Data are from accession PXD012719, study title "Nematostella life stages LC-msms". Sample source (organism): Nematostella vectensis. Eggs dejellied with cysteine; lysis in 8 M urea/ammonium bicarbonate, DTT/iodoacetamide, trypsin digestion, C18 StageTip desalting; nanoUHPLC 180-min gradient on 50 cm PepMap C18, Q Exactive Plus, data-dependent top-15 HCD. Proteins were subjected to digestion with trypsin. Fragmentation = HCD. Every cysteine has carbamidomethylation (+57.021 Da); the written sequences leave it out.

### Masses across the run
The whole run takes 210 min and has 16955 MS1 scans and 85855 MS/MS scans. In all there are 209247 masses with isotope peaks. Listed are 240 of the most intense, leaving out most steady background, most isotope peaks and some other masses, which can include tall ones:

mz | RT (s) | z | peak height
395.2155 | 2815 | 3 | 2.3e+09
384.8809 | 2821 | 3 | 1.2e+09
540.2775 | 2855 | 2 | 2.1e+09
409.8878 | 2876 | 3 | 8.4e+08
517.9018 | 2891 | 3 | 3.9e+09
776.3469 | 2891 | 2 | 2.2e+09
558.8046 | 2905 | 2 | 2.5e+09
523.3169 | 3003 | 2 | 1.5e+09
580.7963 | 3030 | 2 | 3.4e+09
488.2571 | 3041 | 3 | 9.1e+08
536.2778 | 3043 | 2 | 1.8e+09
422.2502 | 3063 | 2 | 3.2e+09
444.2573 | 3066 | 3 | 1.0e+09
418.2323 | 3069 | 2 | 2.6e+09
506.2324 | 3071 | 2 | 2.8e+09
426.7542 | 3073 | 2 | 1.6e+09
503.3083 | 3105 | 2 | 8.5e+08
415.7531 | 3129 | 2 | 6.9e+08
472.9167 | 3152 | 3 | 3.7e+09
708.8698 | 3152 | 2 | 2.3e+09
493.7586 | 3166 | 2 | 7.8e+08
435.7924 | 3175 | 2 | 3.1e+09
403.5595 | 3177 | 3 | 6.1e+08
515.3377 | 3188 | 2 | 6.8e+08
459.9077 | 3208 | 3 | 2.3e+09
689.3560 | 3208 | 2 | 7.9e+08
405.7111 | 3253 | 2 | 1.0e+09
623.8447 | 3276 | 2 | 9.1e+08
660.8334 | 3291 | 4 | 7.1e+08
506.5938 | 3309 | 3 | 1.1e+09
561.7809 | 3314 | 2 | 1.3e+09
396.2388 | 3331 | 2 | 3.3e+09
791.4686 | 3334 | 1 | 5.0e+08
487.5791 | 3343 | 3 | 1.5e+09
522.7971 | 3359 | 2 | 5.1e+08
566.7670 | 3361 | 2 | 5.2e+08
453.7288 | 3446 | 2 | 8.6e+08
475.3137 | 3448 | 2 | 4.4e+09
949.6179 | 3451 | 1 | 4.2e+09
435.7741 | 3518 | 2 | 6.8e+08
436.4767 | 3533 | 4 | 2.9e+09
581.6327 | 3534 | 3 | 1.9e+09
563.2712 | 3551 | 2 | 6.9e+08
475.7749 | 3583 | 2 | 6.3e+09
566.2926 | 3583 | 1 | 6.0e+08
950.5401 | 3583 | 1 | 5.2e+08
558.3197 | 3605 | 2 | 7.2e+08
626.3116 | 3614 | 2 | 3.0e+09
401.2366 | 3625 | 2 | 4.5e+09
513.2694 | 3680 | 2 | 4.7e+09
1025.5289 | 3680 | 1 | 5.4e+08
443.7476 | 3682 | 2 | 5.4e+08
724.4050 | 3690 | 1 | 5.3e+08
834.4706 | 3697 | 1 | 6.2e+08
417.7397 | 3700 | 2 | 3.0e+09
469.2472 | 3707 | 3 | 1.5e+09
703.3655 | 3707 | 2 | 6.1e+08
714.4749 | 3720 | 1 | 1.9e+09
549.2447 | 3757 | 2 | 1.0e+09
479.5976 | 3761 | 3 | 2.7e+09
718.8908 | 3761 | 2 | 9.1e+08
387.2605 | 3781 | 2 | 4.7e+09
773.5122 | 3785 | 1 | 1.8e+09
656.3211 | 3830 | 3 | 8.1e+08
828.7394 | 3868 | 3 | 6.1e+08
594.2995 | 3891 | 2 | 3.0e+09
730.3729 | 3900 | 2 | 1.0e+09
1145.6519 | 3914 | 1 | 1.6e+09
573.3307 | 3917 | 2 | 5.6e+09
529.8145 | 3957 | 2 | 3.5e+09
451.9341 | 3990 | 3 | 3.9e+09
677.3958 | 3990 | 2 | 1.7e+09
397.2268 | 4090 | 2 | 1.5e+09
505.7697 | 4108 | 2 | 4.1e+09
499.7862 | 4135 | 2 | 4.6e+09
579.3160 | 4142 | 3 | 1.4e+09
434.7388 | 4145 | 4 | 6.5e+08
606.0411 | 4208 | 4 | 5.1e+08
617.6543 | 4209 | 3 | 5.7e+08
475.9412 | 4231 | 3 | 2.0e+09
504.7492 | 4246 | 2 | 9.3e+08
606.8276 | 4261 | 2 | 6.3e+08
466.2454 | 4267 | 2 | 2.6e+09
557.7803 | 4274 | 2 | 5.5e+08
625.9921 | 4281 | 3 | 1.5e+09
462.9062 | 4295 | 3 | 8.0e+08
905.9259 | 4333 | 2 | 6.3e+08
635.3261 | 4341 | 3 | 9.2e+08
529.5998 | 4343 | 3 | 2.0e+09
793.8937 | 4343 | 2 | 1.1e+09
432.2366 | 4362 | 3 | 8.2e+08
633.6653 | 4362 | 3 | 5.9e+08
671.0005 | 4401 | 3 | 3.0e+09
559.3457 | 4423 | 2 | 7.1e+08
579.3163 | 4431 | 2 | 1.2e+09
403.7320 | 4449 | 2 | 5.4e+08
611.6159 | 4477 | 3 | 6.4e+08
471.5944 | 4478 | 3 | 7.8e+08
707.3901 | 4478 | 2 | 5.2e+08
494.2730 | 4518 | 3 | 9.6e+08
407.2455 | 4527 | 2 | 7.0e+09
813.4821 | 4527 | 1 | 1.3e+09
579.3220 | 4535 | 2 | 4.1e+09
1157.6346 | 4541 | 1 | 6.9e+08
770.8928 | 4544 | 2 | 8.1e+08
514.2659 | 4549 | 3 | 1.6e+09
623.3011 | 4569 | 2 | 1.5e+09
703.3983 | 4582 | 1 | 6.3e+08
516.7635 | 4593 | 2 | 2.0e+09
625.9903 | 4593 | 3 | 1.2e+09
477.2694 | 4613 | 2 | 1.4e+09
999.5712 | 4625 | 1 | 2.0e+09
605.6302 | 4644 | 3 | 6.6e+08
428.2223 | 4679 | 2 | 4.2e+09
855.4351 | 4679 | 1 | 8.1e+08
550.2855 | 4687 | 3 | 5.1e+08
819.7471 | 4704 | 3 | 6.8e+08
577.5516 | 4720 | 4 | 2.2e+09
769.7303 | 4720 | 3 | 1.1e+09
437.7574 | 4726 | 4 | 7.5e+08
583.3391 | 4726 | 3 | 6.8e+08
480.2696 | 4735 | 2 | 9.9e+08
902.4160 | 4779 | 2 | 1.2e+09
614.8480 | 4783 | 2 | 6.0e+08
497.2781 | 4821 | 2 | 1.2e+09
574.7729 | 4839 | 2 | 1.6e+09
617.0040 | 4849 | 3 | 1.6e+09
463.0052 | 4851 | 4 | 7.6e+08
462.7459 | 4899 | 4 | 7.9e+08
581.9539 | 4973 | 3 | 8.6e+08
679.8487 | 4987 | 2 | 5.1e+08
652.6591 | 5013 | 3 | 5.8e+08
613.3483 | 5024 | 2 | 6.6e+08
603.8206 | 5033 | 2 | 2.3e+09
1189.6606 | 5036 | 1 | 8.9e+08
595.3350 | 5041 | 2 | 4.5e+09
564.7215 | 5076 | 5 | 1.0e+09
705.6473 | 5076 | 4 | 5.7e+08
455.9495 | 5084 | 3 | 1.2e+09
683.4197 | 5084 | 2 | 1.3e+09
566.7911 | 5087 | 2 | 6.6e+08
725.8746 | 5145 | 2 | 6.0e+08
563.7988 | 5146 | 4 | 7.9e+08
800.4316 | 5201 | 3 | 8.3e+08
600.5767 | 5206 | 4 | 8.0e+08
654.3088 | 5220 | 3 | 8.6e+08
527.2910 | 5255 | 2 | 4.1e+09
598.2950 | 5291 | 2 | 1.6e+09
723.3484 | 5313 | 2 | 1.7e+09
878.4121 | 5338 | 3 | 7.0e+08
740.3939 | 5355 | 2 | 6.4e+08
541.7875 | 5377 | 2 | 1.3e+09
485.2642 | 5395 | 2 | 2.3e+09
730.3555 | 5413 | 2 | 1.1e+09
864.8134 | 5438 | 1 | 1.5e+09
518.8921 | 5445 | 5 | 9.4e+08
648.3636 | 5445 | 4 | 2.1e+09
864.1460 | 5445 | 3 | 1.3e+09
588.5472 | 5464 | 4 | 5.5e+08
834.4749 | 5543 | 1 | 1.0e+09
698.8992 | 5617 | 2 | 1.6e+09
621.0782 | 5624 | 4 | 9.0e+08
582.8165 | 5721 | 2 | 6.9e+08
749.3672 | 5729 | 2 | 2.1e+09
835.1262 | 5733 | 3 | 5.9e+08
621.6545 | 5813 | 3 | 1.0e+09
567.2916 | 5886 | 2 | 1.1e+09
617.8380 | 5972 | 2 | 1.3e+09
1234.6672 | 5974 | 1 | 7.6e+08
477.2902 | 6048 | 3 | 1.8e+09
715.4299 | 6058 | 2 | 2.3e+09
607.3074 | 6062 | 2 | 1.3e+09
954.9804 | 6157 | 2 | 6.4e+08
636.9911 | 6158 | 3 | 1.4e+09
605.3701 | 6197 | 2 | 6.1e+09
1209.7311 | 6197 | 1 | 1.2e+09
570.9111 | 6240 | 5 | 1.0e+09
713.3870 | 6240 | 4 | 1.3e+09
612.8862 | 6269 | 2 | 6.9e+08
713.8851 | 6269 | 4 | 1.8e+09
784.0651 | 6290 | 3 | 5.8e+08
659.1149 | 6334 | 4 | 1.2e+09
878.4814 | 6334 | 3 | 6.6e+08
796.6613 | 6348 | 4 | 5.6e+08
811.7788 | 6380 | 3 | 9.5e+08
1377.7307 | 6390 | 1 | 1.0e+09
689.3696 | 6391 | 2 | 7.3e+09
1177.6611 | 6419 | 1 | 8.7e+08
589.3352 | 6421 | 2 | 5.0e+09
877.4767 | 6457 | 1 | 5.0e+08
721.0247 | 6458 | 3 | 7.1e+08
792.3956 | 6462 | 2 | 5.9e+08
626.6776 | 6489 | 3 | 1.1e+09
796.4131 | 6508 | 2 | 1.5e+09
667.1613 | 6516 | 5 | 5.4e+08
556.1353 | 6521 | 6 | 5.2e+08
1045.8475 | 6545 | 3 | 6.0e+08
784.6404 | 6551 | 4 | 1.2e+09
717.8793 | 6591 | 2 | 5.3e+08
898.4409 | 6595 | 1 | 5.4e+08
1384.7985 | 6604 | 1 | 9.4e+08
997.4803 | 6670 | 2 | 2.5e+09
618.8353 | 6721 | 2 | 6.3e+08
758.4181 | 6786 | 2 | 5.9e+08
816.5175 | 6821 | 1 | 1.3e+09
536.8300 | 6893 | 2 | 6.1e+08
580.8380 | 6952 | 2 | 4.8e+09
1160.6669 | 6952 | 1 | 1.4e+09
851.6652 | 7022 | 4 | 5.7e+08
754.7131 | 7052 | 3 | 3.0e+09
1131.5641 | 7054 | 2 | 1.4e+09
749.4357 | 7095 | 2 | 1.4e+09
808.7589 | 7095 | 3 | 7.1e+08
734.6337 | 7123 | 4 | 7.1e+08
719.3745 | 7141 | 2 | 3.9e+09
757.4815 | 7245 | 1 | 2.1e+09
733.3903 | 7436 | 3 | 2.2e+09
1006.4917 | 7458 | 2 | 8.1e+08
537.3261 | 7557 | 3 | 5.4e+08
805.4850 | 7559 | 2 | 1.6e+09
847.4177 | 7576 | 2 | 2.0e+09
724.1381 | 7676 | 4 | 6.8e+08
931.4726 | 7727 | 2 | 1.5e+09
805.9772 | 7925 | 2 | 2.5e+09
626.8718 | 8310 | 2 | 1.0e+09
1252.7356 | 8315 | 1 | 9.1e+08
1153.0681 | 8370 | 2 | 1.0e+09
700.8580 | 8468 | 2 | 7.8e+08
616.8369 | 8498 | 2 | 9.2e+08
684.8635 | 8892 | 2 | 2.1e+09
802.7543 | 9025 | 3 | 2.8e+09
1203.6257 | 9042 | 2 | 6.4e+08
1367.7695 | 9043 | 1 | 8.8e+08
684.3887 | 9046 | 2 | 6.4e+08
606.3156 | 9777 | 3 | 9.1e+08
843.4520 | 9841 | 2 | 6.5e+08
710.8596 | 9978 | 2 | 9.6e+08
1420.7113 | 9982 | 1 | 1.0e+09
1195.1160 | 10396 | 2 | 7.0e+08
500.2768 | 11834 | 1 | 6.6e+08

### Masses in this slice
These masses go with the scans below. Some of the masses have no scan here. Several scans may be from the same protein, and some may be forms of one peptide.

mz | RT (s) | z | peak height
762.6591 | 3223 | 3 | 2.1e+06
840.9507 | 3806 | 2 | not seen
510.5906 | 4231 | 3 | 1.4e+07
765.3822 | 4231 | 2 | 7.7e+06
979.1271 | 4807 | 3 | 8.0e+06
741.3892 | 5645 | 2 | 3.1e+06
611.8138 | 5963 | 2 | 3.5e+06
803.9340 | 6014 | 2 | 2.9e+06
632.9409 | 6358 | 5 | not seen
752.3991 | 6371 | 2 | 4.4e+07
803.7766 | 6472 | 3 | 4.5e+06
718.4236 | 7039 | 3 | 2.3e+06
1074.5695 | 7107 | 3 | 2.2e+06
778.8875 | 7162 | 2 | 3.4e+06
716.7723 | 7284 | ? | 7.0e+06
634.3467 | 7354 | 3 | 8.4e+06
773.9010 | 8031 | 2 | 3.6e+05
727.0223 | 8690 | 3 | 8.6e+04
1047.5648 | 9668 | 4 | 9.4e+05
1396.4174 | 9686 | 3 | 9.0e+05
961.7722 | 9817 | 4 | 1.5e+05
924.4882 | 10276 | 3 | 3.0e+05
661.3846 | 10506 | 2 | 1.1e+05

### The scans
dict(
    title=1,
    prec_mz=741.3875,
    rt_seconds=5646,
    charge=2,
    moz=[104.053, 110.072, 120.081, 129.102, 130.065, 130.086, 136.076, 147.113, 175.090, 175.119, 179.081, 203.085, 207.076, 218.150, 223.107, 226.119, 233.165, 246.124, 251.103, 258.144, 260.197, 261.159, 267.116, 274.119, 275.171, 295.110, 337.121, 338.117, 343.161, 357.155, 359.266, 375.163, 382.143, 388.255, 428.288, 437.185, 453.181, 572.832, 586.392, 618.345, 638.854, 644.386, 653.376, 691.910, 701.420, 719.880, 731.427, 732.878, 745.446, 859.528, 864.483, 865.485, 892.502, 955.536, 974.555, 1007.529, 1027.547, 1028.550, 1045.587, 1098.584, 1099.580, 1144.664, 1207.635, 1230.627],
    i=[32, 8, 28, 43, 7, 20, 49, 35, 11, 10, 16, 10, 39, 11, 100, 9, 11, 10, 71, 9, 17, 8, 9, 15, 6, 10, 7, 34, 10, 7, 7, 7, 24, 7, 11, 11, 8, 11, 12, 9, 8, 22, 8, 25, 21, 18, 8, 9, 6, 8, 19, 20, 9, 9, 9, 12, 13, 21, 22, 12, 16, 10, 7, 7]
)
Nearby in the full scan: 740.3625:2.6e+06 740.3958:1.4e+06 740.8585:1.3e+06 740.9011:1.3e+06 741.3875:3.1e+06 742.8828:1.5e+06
Call: (carb)-YMVADKITELQK (probable)
Peak labels:
104.053: imm. M
129.102: y1-H2O
130.086: y1-NH3
136.076: imm. Y
147.113: y1
179.081: a1
207.076: b1
258.144: y2-NH3
275.171: y2
338.117: b2
388.255: y3
437.185: b3
572.832: y10++
618.345: y5
731.427: y6
732.878: prec-NH3++
859.528: y7
974.555: y8
1045.587: y9
1144.664: y10

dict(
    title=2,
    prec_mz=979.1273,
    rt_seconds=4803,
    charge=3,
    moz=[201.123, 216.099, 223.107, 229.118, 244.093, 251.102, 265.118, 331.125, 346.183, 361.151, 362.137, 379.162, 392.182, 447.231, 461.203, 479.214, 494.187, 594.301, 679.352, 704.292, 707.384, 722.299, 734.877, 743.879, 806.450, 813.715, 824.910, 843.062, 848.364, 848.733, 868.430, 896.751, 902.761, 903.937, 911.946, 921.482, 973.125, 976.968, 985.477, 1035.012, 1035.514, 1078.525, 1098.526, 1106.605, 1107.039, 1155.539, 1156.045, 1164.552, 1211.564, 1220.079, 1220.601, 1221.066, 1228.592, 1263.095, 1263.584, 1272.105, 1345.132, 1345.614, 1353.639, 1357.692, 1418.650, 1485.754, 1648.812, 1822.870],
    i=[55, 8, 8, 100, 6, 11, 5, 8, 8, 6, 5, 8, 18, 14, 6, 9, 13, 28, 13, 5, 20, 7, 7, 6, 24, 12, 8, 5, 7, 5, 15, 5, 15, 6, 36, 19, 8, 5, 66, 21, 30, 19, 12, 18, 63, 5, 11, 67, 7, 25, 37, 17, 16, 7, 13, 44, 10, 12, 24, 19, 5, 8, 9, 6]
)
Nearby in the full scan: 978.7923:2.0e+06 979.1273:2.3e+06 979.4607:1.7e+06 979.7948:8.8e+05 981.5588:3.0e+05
Call: no confident match

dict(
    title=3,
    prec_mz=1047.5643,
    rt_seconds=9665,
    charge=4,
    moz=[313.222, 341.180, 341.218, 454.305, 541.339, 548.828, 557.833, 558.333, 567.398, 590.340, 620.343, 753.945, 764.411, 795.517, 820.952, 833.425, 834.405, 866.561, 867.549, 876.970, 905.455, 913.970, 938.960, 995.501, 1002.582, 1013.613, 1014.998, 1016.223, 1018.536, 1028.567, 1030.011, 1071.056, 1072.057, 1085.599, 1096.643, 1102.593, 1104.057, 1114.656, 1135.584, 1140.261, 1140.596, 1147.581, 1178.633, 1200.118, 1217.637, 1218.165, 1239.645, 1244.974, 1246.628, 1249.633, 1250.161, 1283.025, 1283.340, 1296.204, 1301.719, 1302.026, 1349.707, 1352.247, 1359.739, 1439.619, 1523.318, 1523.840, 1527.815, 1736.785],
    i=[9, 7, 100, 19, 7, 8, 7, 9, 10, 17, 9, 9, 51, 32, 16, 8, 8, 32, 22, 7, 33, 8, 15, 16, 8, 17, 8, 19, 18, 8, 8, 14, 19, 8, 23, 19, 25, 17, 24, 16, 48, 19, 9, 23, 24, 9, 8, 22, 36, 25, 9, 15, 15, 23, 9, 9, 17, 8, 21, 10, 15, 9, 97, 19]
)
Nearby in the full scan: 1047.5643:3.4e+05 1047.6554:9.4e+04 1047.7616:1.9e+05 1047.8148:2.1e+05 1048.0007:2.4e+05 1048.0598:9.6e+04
Call: LNIISNLDCVNQVIGVHQLSQSLLPAIVELAEDTKWR picked at isotope +1 (uncertain); or LNIISNLDCVNQVIGVHQ(deam)LSQSLLPAIVELAEDTKWR (outside chance); or LNIISNLDCVNQVIGVHQLSQ(deam)SLLPAIVELAEDTKWR (outside chance)
Peak labels, taking the likeliest candidate:
313.222: a3
341.218: b3
454.305: b4
541.339: b5
590.340: y4
764.411: y13++
820.952: y14++
834.405: y6
905.455: y7
1018.536: y8
1028.567: y18++
1140.261: y30+++
1140.596: y20-NH3++
1147.581: y9
1217.637: y21++
1244.974: y33+++
1246.628: y10
1352.247: y24++
1359.739: y11
1527.815: y13

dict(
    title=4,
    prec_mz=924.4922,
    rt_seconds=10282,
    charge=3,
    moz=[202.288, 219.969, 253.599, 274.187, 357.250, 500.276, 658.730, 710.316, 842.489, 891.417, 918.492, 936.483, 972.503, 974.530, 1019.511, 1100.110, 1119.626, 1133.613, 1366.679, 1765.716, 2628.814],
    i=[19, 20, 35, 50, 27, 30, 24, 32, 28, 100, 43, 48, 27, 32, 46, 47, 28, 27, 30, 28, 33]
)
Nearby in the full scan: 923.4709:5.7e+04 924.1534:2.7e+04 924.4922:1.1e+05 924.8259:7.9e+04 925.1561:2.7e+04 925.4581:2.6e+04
Call: DNTIEHLLPLFLTMLKDEFPEVR picked at isotope +1 (probable)
Peak labels:
274.187: y2
500.276: y4
710.316: b6
891.417: y7
918.492: prec-NH3+++
936.483: b8
974.530: y16++
1019.511: y8

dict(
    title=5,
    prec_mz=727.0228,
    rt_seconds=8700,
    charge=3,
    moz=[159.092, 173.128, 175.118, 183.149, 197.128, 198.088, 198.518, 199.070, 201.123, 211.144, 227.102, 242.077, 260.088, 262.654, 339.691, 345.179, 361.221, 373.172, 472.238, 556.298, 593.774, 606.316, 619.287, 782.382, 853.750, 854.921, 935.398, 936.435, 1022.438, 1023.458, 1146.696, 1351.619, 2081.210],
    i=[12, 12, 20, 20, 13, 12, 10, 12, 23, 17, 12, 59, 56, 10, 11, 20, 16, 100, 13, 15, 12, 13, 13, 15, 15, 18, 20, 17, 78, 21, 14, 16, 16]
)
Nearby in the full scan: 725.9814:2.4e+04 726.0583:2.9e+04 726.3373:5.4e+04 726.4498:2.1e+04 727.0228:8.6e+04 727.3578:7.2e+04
Call: (carb)-SELVPLFTNLSSDEQDSVR (uncertain)
Peak labels:
173.128: internal LS-CO
175.118: y1
183.149: internal PL-CO
197.128: internal VP
201.123: internal LS
211.144: internal PL
242.077: b2-H2O
260.088: b2
345.179: a3
361.221: y3
373.172: b3
472.238: b4
935.398: y8
1022.438: y9

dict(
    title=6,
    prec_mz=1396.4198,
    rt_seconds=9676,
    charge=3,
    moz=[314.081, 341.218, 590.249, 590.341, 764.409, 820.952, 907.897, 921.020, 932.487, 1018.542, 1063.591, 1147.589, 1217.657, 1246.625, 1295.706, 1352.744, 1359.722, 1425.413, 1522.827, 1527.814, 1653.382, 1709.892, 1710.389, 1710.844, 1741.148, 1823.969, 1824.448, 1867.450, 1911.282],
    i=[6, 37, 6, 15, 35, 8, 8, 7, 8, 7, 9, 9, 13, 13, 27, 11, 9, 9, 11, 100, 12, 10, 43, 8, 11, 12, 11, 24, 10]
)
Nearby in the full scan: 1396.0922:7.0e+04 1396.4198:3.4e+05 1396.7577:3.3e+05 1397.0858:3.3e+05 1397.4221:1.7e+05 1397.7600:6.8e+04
Call: LNIISNLDCVNQVIGVHQLSQSLLPAIVELAEDTKWR picked at isotope +1 (favoured); or LNIISN(deam)LDCVNQVIGVHQLSQSLLPAIVELAEDTKWR (outside chance); or LNIISNLDCVN(deam)QVIGVHQLSQSLLPAIVELAEDTKWR (outside chance)
Either deamidation, or the instrument picked a heavier isotope.
Peak labels, taking the likeliest candidate:
341.218: b3
590.341: y4
764.409: y13++
820.952: y14++
921.020: y16++
1018.542: y8
1217.657: y21++
1295.706: y23++
1359.722: y11
1522.827: y27++
1527.814: y13
1709.892: y30++
1710.389: y30++ 13C
1823.969: y16-NH3

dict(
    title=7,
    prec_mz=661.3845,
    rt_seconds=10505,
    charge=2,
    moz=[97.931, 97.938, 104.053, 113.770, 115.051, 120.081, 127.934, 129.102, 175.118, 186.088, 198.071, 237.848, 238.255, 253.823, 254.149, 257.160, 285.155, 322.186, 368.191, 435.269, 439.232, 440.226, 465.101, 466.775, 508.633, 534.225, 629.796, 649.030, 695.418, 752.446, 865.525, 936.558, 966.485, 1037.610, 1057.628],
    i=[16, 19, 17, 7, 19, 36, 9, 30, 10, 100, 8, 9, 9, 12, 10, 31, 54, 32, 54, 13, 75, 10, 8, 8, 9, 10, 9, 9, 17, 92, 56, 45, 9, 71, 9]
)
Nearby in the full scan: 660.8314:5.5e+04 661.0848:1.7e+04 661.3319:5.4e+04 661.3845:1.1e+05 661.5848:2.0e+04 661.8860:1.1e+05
Call: (carb)-AAVTALGFILFR (probable)
Peak labels:
115.051: b1
120.081: imm. F
175.118: y1
186.088: b2
257.160: a3
285.155: b3
322.186: y2
368.191: b4-H2O
435.269: y3
439.232: b5-H2O
695.418: y5
752.446: y6
865.525: y7
936.558: y8
1037.610: y9

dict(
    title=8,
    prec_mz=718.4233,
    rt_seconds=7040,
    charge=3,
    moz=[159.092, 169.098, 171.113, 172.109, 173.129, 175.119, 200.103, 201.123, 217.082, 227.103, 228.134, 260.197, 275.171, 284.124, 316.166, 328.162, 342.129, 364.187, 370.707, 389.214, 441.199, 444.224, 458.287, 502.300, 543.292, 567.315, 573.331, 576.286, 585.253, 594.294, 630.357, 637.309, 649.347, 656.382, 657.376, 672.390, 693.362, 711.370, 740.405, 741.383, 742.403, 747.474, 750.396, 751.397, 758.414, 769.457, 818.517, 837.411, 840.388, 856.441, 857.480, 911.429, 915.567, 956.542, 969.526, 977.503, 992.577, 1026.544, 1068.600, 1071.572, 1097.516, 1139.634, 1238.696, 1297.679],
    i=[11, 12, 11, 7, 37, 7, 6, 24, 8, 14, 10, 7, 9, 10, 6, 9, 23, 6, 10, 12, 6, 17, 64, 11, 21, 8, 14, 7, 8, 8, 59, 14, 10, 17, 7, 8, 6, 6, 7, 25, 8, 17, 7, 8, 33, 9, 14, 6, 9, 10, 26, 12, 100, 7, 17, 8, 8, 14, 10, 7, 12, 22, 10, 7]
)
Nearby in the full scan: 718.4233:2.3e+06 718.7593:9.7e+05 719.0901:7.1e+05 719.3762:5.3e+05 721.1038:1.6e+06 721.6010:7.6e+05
Call: AVGPEITKTELVPAFQVLLK (probable)
Peak labels:
171.113: b2
228.134: b3
260.197: y2
284.124: internal GPE
316.166: internal PAF
444.224: internal PAFQ
458.287: y8++
543.292: internal PAFQV
567.315: b6
656.382: internal PAFQVL
747.474: y6
818.517: y7
915.567: y8
1026.544: b10
1139.634: b11
1238.696: b12

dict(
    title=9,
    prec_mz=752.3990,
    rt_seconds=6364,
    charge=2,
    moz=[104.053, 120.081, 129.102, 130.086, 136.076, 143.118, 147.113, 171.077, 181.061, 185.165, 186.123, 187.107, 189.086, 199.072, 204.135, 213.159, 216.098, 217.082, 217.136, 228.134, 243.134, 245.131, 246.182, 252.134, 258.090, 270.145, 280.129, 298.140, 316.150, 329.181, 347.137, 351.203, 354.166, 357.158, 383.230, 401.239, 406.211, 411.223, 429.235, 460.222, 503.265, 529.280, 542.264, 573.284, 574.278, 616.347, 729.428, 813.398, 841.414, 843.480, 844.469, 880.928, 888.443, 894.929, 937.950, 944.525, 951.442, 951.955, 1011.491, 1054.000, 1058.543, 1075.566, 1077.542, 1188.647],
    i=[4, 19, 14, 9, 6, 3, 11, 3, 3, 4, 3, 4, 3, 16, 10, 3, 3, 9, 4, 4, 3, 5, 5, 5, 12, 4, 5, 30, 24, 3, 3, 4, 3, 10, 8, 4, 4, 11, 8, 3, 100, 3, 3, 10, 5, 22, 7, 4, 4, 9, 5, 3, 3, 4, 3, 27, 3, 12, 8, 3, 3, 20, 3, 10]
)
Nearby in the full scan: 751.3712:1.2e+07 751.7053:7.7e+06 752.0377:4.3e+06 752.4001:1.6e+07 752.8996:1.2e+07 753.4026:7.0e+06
Call: ESVLMTNILPCVK (secure)
Peak labels:
104.053: imm. M
129.102: y1-H2O
130.086: y1-NH3
147.113: y1
185.165: internal VL-CO
187.107: internal SV
189.086: a2
199.072: b2-H2O
213.159: internal VL
216.098: internal TN
217.082: b2
217.136: internal LM-CO
228.134: internal NI
245.131: internal LM
246.182: y2
258.090: internal PC
298.140: b3-H2O
316.150: b3
329.181: internal TNI
347.137: internal MTN
357.158: internal PCV
401.239: a4
406.211: y3
411.223: b4-H2O
429.235: b4
460.222: internal LMTN
503.265: y4
529.280: y9-H2O++
542.264: b5-H2O
616.347: y5
729.428: y6
843.480: y7
888.443: b8
944.525: y8
1058.543: y9-NH3
1075.566: y9
1188.647: y10

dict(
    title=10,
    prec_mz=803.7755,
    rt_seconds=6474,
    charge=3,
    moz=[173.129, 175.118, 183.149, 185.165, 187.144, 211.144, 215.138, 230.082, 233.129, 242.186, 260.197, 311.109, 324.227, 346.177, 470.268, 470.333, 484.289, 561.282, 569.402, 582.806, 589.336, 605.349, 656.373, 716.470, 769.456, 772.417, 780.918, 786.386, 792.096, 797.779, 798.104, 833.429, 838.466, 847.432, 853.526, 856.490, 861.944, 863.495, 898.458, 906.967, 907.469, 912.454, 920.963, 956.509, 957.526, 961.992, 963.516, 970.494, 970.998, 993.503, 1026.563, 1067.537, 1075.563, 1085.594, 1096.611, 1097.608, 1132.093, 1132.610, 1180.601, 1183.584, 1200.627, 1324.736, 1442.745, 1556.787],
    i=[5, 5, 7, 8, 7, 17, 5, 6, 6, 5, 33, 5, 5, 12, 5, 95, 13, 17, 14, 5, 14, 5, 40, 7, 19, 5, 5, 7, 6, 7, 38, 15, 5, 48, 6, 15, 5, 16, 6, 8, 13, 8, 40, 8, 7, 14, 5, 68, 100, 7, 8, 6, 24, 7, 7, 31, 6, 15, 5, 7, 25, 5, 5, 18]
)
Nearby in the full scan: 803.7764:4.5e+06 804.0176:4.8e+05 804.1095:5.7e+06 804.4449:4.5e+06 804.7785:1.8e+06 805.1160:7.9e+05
Call: RLISADLSTQDLENHFVPLLK (secure)
Peak labels:
183.149: internal PL-CO
187.144: y3++
211.144: internal PL
242.186: y2-H2O
260.197: y2
324.227: internal PLL
470.268: b9-H2O++
470.333: y4
484.289: y8++
569.402: y5
605.349: y10++
656.373: b6
716.470: y6
769.456: b7
797.779: prec-H2O+++
798.104: prec-NH3+++
847.432: b15++
853.526: y7
856.490: b8
912.454: b16-NH3++
920.963: b16++
957.526: b9
961.992: b17-NH3++
970.494: b17++
970.998: b17++ 13C
1075.563: b19++
1085.594: b10
1096.611: y9
1183.584: b11-NH3
1200.627: b11
1324.736: y11
1442.745: b13
1556.787: b14

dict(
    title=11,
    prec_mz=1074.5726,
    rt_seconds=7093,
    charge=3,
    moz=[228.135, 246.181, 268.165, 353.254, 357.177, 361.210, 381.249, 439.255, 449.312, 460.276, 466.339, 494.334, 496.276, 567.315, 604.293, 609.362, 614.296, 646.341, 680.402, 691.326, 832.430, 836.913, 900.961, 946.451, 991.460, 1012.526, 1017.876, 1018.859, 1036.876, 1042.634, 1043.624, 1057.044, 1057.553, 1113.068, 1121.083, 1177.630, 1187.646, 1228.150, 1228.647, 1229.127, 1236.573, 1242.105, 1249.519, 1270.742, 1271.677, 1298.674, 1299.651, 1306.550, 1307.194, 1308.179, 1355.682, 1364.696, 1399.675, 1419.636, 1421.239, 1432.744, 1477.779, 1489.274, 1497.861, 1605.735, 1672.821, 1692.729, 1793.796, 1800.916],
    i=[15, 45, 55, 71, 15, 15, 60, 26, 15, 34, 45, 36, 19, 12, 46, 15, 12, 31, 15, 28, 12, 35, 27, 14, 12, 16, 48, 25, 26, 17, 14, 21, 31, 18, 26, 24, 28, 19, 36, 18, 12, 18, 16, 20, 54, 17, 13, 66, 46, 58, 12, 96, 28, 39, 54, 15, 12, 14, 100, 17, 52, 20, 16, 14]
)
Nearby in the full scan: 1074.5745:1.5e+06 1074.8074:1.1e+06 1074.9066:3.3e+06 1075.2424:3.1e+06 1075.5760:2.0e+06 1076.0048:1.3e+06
Call: IGPLLDASTIQAQIKPCLDKLNADADVDVK (secure)
Peak labels:
228.135: internal LN
246.181: y2
268.165: b3
353.254: a4
361.210: y3
381.249: b4
439.255: internal PLLD
460.276: y4
466.339: a5
494.334: b5
609.362: b6
614.296: internal PCLDK
646.341: y6
680.402: b7
836.913: y15++
900.961: y16++
946.451: y9
1012.526: y18-H2O++
1017.876: y28+++
1036.876: y29+++
1057.044: y19++
1057.553: y19++ 13C
1121.083: y20++
1177.630: y21++
1228.150: y22++
1228.647: y22++ 13C
1271.677: y23++
1298.674: y24-NH3++
1307.194: y24++
1355.682: y25-H2O++
1364.696: y25++
1421.239: y26++
1477.779: y27++
1672.821: y15
1800.916: y16
Probable second peptide in the scan: GVSITSWLGEENWSPESGSK [z=2] - y6 604.293, y7 691.326, y12 1306.550, y13 1419.636, y16 1793.796

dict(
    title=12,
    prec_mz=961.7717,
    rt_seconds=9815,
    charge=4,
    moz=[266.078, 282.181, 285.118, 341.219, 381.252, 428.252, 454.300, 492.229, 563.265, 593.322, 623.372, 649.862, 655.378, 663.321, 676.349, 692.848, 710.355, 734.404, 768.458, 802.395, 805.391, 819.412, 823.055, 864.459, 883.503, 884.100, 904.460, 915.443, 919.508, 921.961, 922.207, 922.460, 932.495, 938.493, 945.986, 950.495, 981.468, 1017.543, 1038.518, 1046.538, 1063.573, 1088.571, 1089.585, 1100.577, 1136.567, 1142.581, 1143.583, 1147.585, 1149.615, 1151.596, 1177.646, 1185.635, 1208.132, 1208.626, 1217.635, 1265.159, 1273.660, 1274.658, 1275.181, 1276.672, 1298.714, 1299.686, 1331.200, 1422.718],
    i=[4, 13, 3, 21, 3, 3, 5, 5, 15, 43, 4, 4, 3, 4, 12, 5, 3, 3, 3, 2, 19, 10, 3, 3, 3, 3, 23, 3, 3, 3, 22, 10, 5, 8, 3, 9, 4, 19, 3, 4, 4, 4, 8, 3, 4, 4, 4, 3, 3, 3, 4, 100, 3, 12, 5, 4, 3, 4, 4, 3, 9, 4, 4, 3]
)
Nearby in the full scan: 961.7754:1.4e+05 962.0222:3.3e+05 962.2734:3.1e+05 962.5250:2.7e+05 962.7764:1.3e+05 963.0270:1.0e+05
Call: LNIISNLDCVNQVIGVHQLSQSLLPAIVELAEDTK (probable)
Peak labels:
282.181: internal LPA
341.219: b3
428.252: internal NIIS
454.300: b4
492.229: y4
563.265: y5
593.322: y11++
623.372: internal PAIVEL
649.862: y12++
655.378: b6
676.349: y6
768.458: b7
805.391: y7
904.460: y8
1017.543: y9
1088.571: y10
1100.577: b20-H2O++
1142.581: b10
1143.583: b10 13C
1185.635: y11
1208.132: b22-H2O++
1208.626: b22-NH3++
1265.159: b23-NH3++
1273.660: b23++
1298.714: y12

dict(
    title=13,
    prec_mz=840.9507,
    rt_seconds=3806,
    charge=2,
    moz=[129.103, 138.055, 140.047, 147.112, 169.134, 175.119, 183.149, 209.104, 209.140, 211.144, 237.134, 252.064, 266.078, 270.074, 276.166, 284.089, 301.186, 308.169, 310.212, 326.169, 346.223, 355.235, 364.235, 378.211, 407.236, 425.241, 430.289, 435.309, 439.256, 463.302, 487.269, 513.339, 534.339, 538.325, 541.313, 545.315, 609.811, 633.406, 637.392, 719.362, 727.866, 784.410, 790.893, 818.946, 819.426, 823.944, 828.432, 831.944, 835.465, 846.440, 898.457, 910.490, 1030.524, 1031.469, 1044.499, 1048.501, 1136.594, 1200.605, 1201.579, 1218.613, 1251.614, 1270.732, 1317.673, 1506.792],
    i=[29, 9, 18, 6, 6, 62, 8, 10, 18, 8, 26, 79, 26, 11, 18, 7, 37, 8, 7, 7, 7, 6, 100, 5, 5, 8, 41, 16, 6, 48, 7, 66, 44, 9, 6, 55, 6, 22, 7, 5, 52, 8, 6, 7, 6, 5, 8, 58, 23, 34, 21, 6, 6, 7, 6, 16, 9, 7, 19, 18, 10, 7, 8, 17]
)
Call: LLHVAVSDVSDDVRR (probable)
Peak labels:
175.119: y1
209.140: internal HV-CO
237.134: internal HV
308.169: internal HVA
346.223: b3-H2O
364.235: b3
430.289: y3
435.309: a4
463.302: b4
534.339: b5
545.315: y4
609.811: y11++
633.406: b6
719.362: y13-NH3++
727.866: y13++
784.410: y14++
828.432: y7-H2O
831.944: prec-H2O++
835.465: b8
846.440: y7
1031.469: y9-NH3
1048.501: y9
1136.594: b11
1200.605: y11-H2O
1201.579: y11-NH3
1218.613: y11
1251.614: b12
1317.673: y12
1506.792: b14

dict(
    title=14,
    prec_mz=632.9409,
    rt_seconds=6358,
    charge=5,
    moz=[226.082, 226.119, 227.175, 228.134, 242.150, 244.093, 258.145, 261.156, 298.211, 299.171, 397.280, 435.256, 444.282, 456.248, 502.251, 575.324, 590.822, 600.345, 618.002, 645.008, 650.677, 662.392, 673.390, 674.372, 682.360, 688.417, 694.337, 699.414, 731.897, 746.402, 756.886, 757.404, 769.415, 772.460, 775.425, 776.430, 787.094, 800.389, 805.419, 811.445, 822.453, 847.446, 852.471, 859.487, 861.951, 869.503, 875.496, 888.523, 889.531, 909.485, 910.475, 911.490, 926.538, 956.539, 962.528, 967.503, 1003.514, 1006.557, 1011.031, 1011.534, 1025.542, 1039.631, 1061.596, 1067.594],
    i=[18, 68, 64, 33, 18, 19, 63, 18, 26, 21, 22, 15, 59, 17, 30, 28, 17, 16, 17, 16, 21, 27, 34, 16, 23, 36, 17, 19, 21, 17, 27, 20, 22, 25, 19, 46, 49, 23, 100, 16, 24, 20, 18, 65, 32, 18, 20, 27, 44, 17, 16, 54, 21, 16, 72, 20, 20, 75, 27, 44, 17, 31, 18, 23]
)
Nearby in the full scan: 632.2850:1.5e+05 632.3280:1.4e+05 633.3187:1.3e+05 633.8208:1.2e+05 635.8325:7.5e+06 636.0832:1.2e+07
Call: LLAVENCPQIAQVLPHEDKDSILMPTVK picked at isotope +2 (secure)
Peak labels:
227.175: b2
298.211: b3
299.171: internal AQV
397.280: b4
444.282: y4
575.324: y5
650.677: y17+++
674.372: y18+++
688.417: y6
756.886: y13++
787.094: y21+++
800.389: b7
805.419: y14++
861.951: y15++
888.523: y8
889.531: y8 13C
911.490: y16++
1011.031: y18++
1011.534: y18++ 13C
1067.594: y19++

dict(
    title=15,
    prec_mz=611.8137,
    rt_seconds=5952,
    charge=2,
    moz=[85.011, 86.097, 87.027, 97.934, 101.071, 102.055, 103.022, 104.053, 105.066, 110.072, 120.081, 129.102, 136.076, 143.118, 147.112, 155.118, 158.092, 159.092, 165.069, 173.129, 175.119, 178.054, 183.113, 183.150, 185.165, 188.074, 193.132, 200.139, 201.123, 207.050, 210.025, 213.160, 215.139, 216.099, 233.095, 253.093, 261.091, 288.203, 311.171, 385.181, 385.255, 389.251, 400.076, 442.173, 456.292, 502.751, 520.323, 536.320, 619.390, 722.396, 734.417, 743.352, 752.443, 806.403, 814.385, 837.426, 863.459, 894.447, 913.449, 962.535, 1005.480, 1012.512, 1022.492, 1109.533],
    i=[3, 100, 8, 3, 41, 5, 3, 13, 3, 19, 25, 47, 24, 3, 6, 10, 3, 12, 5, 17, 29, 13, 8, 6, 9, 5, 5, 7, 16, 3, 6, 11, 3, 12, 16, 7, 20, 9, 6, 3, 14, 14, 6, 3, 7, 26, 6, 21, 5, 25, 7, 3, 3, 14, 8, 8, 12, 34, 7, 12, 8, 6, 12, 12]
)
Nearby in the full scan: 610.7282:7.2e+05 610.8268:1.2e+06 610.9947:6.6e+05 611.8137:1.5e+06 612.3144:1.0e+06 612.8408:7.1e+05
Call: LSQGDWFTLR (secure)
Peak labels:
86.097: imm. L/I
101.071: imm. Q
120.081: imm. F
158.092: y1-NH3
159.092: imm. W
173.129: a2
175.119: y1
183.113: b2-H2O
201.123: b2
215.139: internal TL
216.099: internal SQ
288.203: y2
311.171: b3-H2O
389.251: y3
502.751: y8-H2O++
536.320: y4
722.396: y5
837.426: y6
894.447: y7
1005.480: y8-NH3
1109.533: y9

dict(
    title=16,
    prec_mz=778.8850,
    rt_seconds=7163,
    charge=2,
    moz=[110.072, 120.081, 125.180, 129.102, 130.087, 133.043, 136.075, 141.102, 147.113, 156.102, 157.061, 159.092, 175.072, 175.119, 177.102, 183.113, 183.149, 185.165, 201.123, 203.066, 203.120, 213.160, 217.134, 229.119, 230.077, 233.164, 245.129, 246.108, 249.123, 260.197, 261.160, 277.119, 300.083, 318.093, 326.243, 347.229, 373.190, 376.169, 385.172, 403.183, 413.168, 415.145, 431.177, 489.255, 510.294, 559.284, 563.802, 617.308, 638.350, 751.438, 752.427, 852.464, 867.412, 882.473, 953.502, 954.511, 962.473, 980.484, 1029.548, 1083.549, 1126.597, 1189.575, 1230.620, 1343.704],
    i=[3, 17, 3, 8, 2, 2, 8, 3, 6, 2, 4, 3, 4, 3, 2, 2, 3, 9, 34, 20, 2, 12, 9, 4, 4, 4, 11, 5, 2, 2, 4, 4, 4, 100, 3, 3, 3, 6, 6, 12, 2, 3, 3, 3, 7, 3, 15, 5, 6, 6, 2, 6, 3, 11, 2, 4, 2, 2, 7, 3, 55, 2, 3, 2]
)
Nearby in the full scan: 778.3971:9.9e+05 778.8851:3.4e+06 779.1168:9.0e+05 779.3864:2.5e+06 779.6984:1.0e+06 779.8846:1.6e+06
Call: SDDIPFMLQYSLK (secure)
Peak labels:
120.081: imm. F
129.102: y1-H2O
130.087: y1-NH3
136.075: imm. Y
147.113: y1
175.072: a2
183.113: internal SL-H2O
201.123: internal SL
203.066: b2
217.134: internal PF-CO
229.119: internal DI
245.129: internal PF
260.197: y2
300.083: b3-H2O
318.093: b3
347.229: y3
373.190: internal MLQ
376.169: internal PFM
403.183: a4
413.168: b4-H2O
431.177: b4
489.255: internal IPFM
510.294: y4
563.802: y9++
617.308: internal PFMLQ
638.350: y5
751.438: y6
882.473: y7
1029.548: y8
1126.597: y9

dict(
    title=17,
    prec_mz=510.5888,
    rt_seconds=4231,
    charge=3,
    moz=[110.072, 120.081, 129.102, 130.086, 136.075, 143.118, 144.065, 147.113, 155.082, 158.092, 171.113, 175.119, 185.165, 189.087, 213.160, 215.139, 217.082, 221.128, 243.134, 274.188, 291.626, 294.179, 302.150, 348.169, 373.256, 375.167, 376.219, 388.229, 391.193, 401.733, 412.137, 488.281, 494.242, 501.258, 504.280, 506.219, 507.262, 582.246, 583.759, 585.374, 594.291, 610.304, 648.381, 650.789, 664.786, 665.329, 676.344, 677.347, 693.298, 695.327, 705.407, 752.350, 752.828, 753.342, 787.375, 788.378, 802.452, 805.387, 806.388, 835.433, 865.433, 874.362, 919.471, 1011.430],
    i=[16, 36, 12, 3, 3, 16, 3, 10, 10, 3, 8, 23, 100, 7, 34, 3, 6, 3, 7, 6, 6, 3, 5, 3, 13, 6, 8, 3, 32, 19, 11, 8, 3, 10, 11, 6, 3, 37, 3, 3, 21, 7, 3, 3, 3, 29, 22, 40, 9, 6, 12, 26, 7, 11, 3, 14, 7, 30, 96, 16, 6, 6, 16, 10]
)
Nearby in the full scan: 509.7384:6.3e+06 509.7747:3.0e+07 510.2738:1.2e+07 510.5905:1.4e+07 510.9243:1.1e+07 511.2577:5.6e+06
Call: HGGCLGLGLASMGTAK (secure)
Peak labels:
110.072: imm. H
129.102: y1-H2O
130.086: y1-NH3
147.113: y1
291.626: b6++
348.169: b7++
376.219: y4
412.137: b4
507.262: y5
582.246: b6
594.291: y6
665.329: y7
695.327: b7
752.350: b8
835.433: y9
865.433: b9
Probable second peptide in the scan: VLEGMDVVR [z=2] - y1 175.119, b2 213.160, y2 274.188, y3 373.256, y4 488.281, y6 676.344, y7 805.387

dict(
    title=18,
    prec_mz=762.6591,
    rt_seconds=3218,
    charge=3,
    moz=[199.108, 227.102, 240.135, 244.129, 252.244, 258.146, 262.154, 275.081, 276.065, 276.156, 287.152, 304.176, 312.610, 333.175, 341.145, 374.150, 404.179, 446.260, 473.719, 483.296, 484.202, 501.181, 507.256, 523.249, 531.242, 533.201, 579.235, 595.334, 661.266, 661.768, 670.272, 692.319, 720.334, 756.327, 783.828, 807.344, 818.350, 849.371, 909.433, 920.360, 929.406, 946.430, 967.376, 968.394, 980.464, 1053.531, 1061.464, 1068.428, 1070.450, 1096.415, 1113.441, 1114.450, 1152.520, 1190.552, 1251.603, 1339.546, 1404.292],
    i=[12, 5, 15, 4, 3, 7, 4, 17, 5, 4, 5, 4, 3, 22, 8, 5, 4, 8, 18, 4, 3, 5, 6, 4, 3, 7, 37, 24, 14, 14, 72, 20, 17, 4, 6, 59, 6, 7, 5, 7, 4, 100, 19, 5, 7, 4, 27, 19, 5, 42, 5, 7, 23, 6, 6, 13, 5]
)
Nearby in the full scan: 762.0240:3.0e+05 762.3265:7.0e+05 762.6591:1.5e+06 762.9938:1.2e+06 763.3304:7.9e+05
Call: unidentified

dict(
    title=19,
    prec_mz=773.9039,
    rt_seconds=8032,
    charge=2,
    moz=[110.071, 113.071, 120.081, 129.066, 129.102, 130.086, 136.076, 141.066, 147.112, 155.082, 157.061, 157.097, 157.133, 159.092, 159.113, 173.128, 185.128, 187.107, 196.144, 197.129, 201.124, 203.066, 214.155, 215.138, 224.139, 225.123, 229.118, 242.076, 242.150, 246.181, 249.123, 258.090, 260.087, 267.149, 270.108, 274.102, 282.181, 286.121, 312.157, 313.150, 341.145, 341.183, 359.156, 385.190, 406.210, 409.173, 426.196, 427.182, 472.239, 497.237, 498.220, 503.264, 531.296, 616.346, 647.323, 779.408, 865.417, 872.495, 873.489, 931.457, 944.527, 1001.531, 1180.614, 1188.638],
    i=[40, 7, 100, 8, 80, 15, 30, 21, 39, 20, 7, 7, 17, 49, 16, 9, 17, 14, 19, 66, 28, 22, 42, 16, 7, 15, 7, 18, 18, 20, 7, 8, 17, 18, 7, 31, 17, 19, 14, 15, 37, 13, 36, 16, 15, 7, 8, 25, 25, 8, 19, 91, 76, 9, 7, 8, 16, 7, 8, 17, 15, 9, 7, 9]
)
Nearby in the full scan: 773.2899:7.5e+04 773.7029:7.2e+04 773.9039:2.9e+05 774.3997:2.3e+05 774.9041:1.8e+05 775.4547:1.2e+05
Compared with scan 9, the neutral mass is about 43.01 Da heavier. Recurring here: scan 9's y1, y2, y3, y4, y5, y8 and y10. Moved by the same mass: scan 9's b2 to 260.087, b3 to 359.156, b4 to 472.239, b8 to 931.457.
Call: (carb)-ESVLMTNILPCVK (probable)
Peak labels:
129.102: y1-H2O
130.086: y1-NH3
147.112: y1
242.076: b2-H2O
246.181: y2
260.087: b2
341.145: b3-H2O
359.156: b3
406.210: y3
472.239: b4
503.264: y4
616.346: y5
931.457: b8
944.527: y8
1188.638: y10

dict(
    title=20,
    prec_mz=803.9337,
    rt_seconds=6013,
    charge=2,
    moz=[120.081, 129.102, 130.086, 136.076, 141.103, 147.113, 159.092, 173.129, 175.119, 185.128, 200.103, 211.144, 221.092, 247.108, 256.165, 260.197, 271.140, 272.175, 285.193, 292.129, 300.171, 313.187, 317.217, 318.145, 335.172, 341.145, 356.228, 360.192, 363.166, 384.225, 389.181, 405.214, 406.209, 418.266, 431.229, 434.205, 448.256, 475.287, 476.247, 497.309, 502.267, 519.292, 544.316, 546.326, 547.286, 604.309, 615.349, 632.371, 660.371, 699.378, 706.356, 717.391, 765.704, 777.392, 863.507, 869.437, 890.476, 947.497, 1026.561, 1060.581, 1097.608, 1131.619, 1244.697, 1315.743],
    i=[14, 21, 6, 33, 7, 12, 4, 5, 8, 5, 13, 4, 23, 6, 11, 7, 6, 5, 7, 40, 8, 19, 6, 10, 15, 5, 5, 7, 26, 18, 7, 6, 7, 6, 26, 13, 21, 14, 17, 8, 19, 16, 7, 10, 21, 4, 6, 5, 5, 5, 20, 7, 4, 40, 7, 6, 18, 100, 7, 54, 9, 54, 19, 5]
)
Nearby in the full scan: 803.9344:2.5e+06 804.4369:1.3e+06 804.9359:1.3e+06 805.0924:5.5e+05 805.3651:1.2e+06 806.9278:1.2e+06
Call: YGAALALGIACAGTGLK (secure)
Peak labels:
129.102: y1-H2O
130.086: y1-NH3
136.076: imm. Y
147.113: y1
185.128: internal AL
200.103: internal GAA
221.092: b2
256.165: internal AAL
260.197: y2
292.129: b3
313.187: internal GAAL
317.217: y3
335.172: a4
363.166: b4
418.266: y4
448.256: a5
475.287: y5
476.247: b5
519.292: a6
546.326: y6
547.286: b6
660.371: b7
699.378: b8-H2O
706.356: y7
717.391: b8
777.392: y8
890.476: y9
947.497: y10
1060.581: y11
1131.619: y12
1244.697: y13
1315.743: y14

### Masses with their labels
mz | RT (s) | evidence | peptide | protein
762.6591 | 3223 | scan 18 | not assigned | -
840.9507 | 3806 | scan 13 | LLHVAVSDVSDDVRR | 26S proteasome non-ATPase regulatory subunit 1 (A7SUA4)
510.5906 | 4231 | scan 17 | HGGCLGLGLASMGTAK | 26S proteasome non-ATPase regulatory subunit 1 (A7SUA4)
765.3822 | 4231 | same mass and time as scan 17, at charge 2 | HGGCLGLGLASMGTAK | 26S proteasome non-ATPase regulatory subunit 1 (A7SUA4)
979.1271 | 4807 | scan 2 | not assigned | -
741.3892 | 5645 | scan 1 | (carb)-YMVADKITELQK | Phosphatase PP2A regulatory subunit A/Splicing factor 3B subunit 1-like HEAT repeat domain-containing protein (A7SRI7)
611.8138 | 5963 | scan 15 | LSQGDWFTLR | Phosphatase PP2A regulatory subunit A/Splicing factor 3B subunit 1-like HEAT repeat domain-containing protein (A7SRI7)
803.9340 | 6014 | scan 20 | YGAALALGIACAGTGLK | 26S proteasome non-ATPase regulatory subunit 1 (A7SUA4)
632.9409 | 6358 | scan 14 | LLAVENCPQIAQVLPHEDKDSILMPTVK picked at isotope +2 | Phosphatase PP2A regulatory subunit A/Splicing factor 3B subunit 1-like HEAT repeat domain-containing protein (A7SRI7)
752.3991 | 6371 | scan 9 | ESVLMTNILPCVK | Phosphatase PP2A regulatory subunit A/Splicing factor 3B subunit 1-like HEAT repeat domain-containing protein (A7SRI7)
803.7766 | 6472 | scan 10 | RLISADLSTQDLENHFVPLLK | Phosphatase PP2A regulatory subunit A/Splicing factor 3B subunit 1-like HEAT repeat domain-containing protein (A7SRI7)
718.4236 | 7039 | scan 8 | AVGPEITKTELVPAFQVLLK | Phosphatase PP2A regulatory subunit A/Splicing factor 3B subunit 1-like HEAT repeat domain-containing protein (A7SRI7)
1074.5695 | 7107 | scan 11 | IGPLLDASTIQAQIKPCLDKLNADADVDVK | Phosphatase PP2A regulatory subunit A/Splicing factor 3B subunit 1-like HEAT repeat domain-containing protein (A7SRI7)
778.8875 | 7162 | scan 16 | SDDIPFMLQYSLK | 26S proteasome non-ATPase regulatory subunit 1 (A7SUA4)
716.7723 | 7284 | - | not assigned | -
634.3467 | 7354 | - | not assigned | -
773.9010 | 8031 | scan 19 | (carb)-ESVLMTNILPCVK | Phosphatase PP2A regulatory subunit A/Splicing factor 3B subunit 1-like HEAT repeat domain-containing protein (A7SRI7)
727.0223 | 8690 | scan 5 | (carb)-SELVPLFTNLSSDEQDSVR (only a guess) | Phosphatase PP2A regulatory subunit A/Splicing factor 3B subunit 1-like HEAT repeat domain-containing protein (A7SRI7), if the peptide is right
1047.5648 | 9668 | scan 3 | LNIISNLDCVNQVIGVHQLSQSLLPAIVELAEDTKWR picked at isotope +1 (uncertain) | Phosphatase PP2A regulatory subunit A/Splicing factor 3B subunit 1-like HEAT repeat domain-containing protein (A7SRI7), if the peptide is right
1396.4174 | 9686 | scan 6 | LNIISNLDCVNQVIGVHQLSQSLLPAIVELAEDTKWR picked at isotope +1 (uncertain) | Phosphatase PP2A regulatory subunit A/Splicing factor 3B subunit 1-like HEAT repeat domain-containing protein (A7SRI7)
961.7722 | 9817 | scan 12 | LNIISNLDCVNQVIGVHQLSQSLLPAIVELAEDTK | Phosphatase PP2A regulatory subunit A/Splicing factor 3B subunit 1-like HEAT repeat domain-containing protein (A7SRI7)
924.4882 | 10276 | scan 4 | DNTIEHLLPLFLTMLKDEFPEVR picked at isotope +1 | Phosphatase PP2A regulatory subunit A/Splicing factor 3B subunit 1-like HEAT repeat domain-containing protein (A7SRI7)
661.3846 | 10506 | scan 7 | (carb)-AAVTALGFILFR | 26S proteasome non-ATPase regulatory subunit 1 (A7SUA4)

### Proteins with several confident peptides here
- Scans 1, 4, 6, 8, 9, 10, 11, 12, 14, 15 and 19: 10 peptides of Phosphatase PP2A regulatory subunit A/Splicing factor 3B subunit 1-like HEAT repeat domain-containing protein (NEMVEDRAFT_v1g237453, A7SRI7). These scans cover residues 113-133, 135-144, 222-249, 261-292, 319-331, 359-418 and 547-576 of its 586 residues. Scans 3 and 5 may belong here too.
- Scans 7, 13, 16, 17 and 20: 5 peptides of 26S proteasome non-ATPase regulatory subunit 1 (NEMVEDRAFT_v1g193603, A7SUA4). These scans cover residues 172-184, 485-500, 612-638 and 660-676 of its 1002 residues.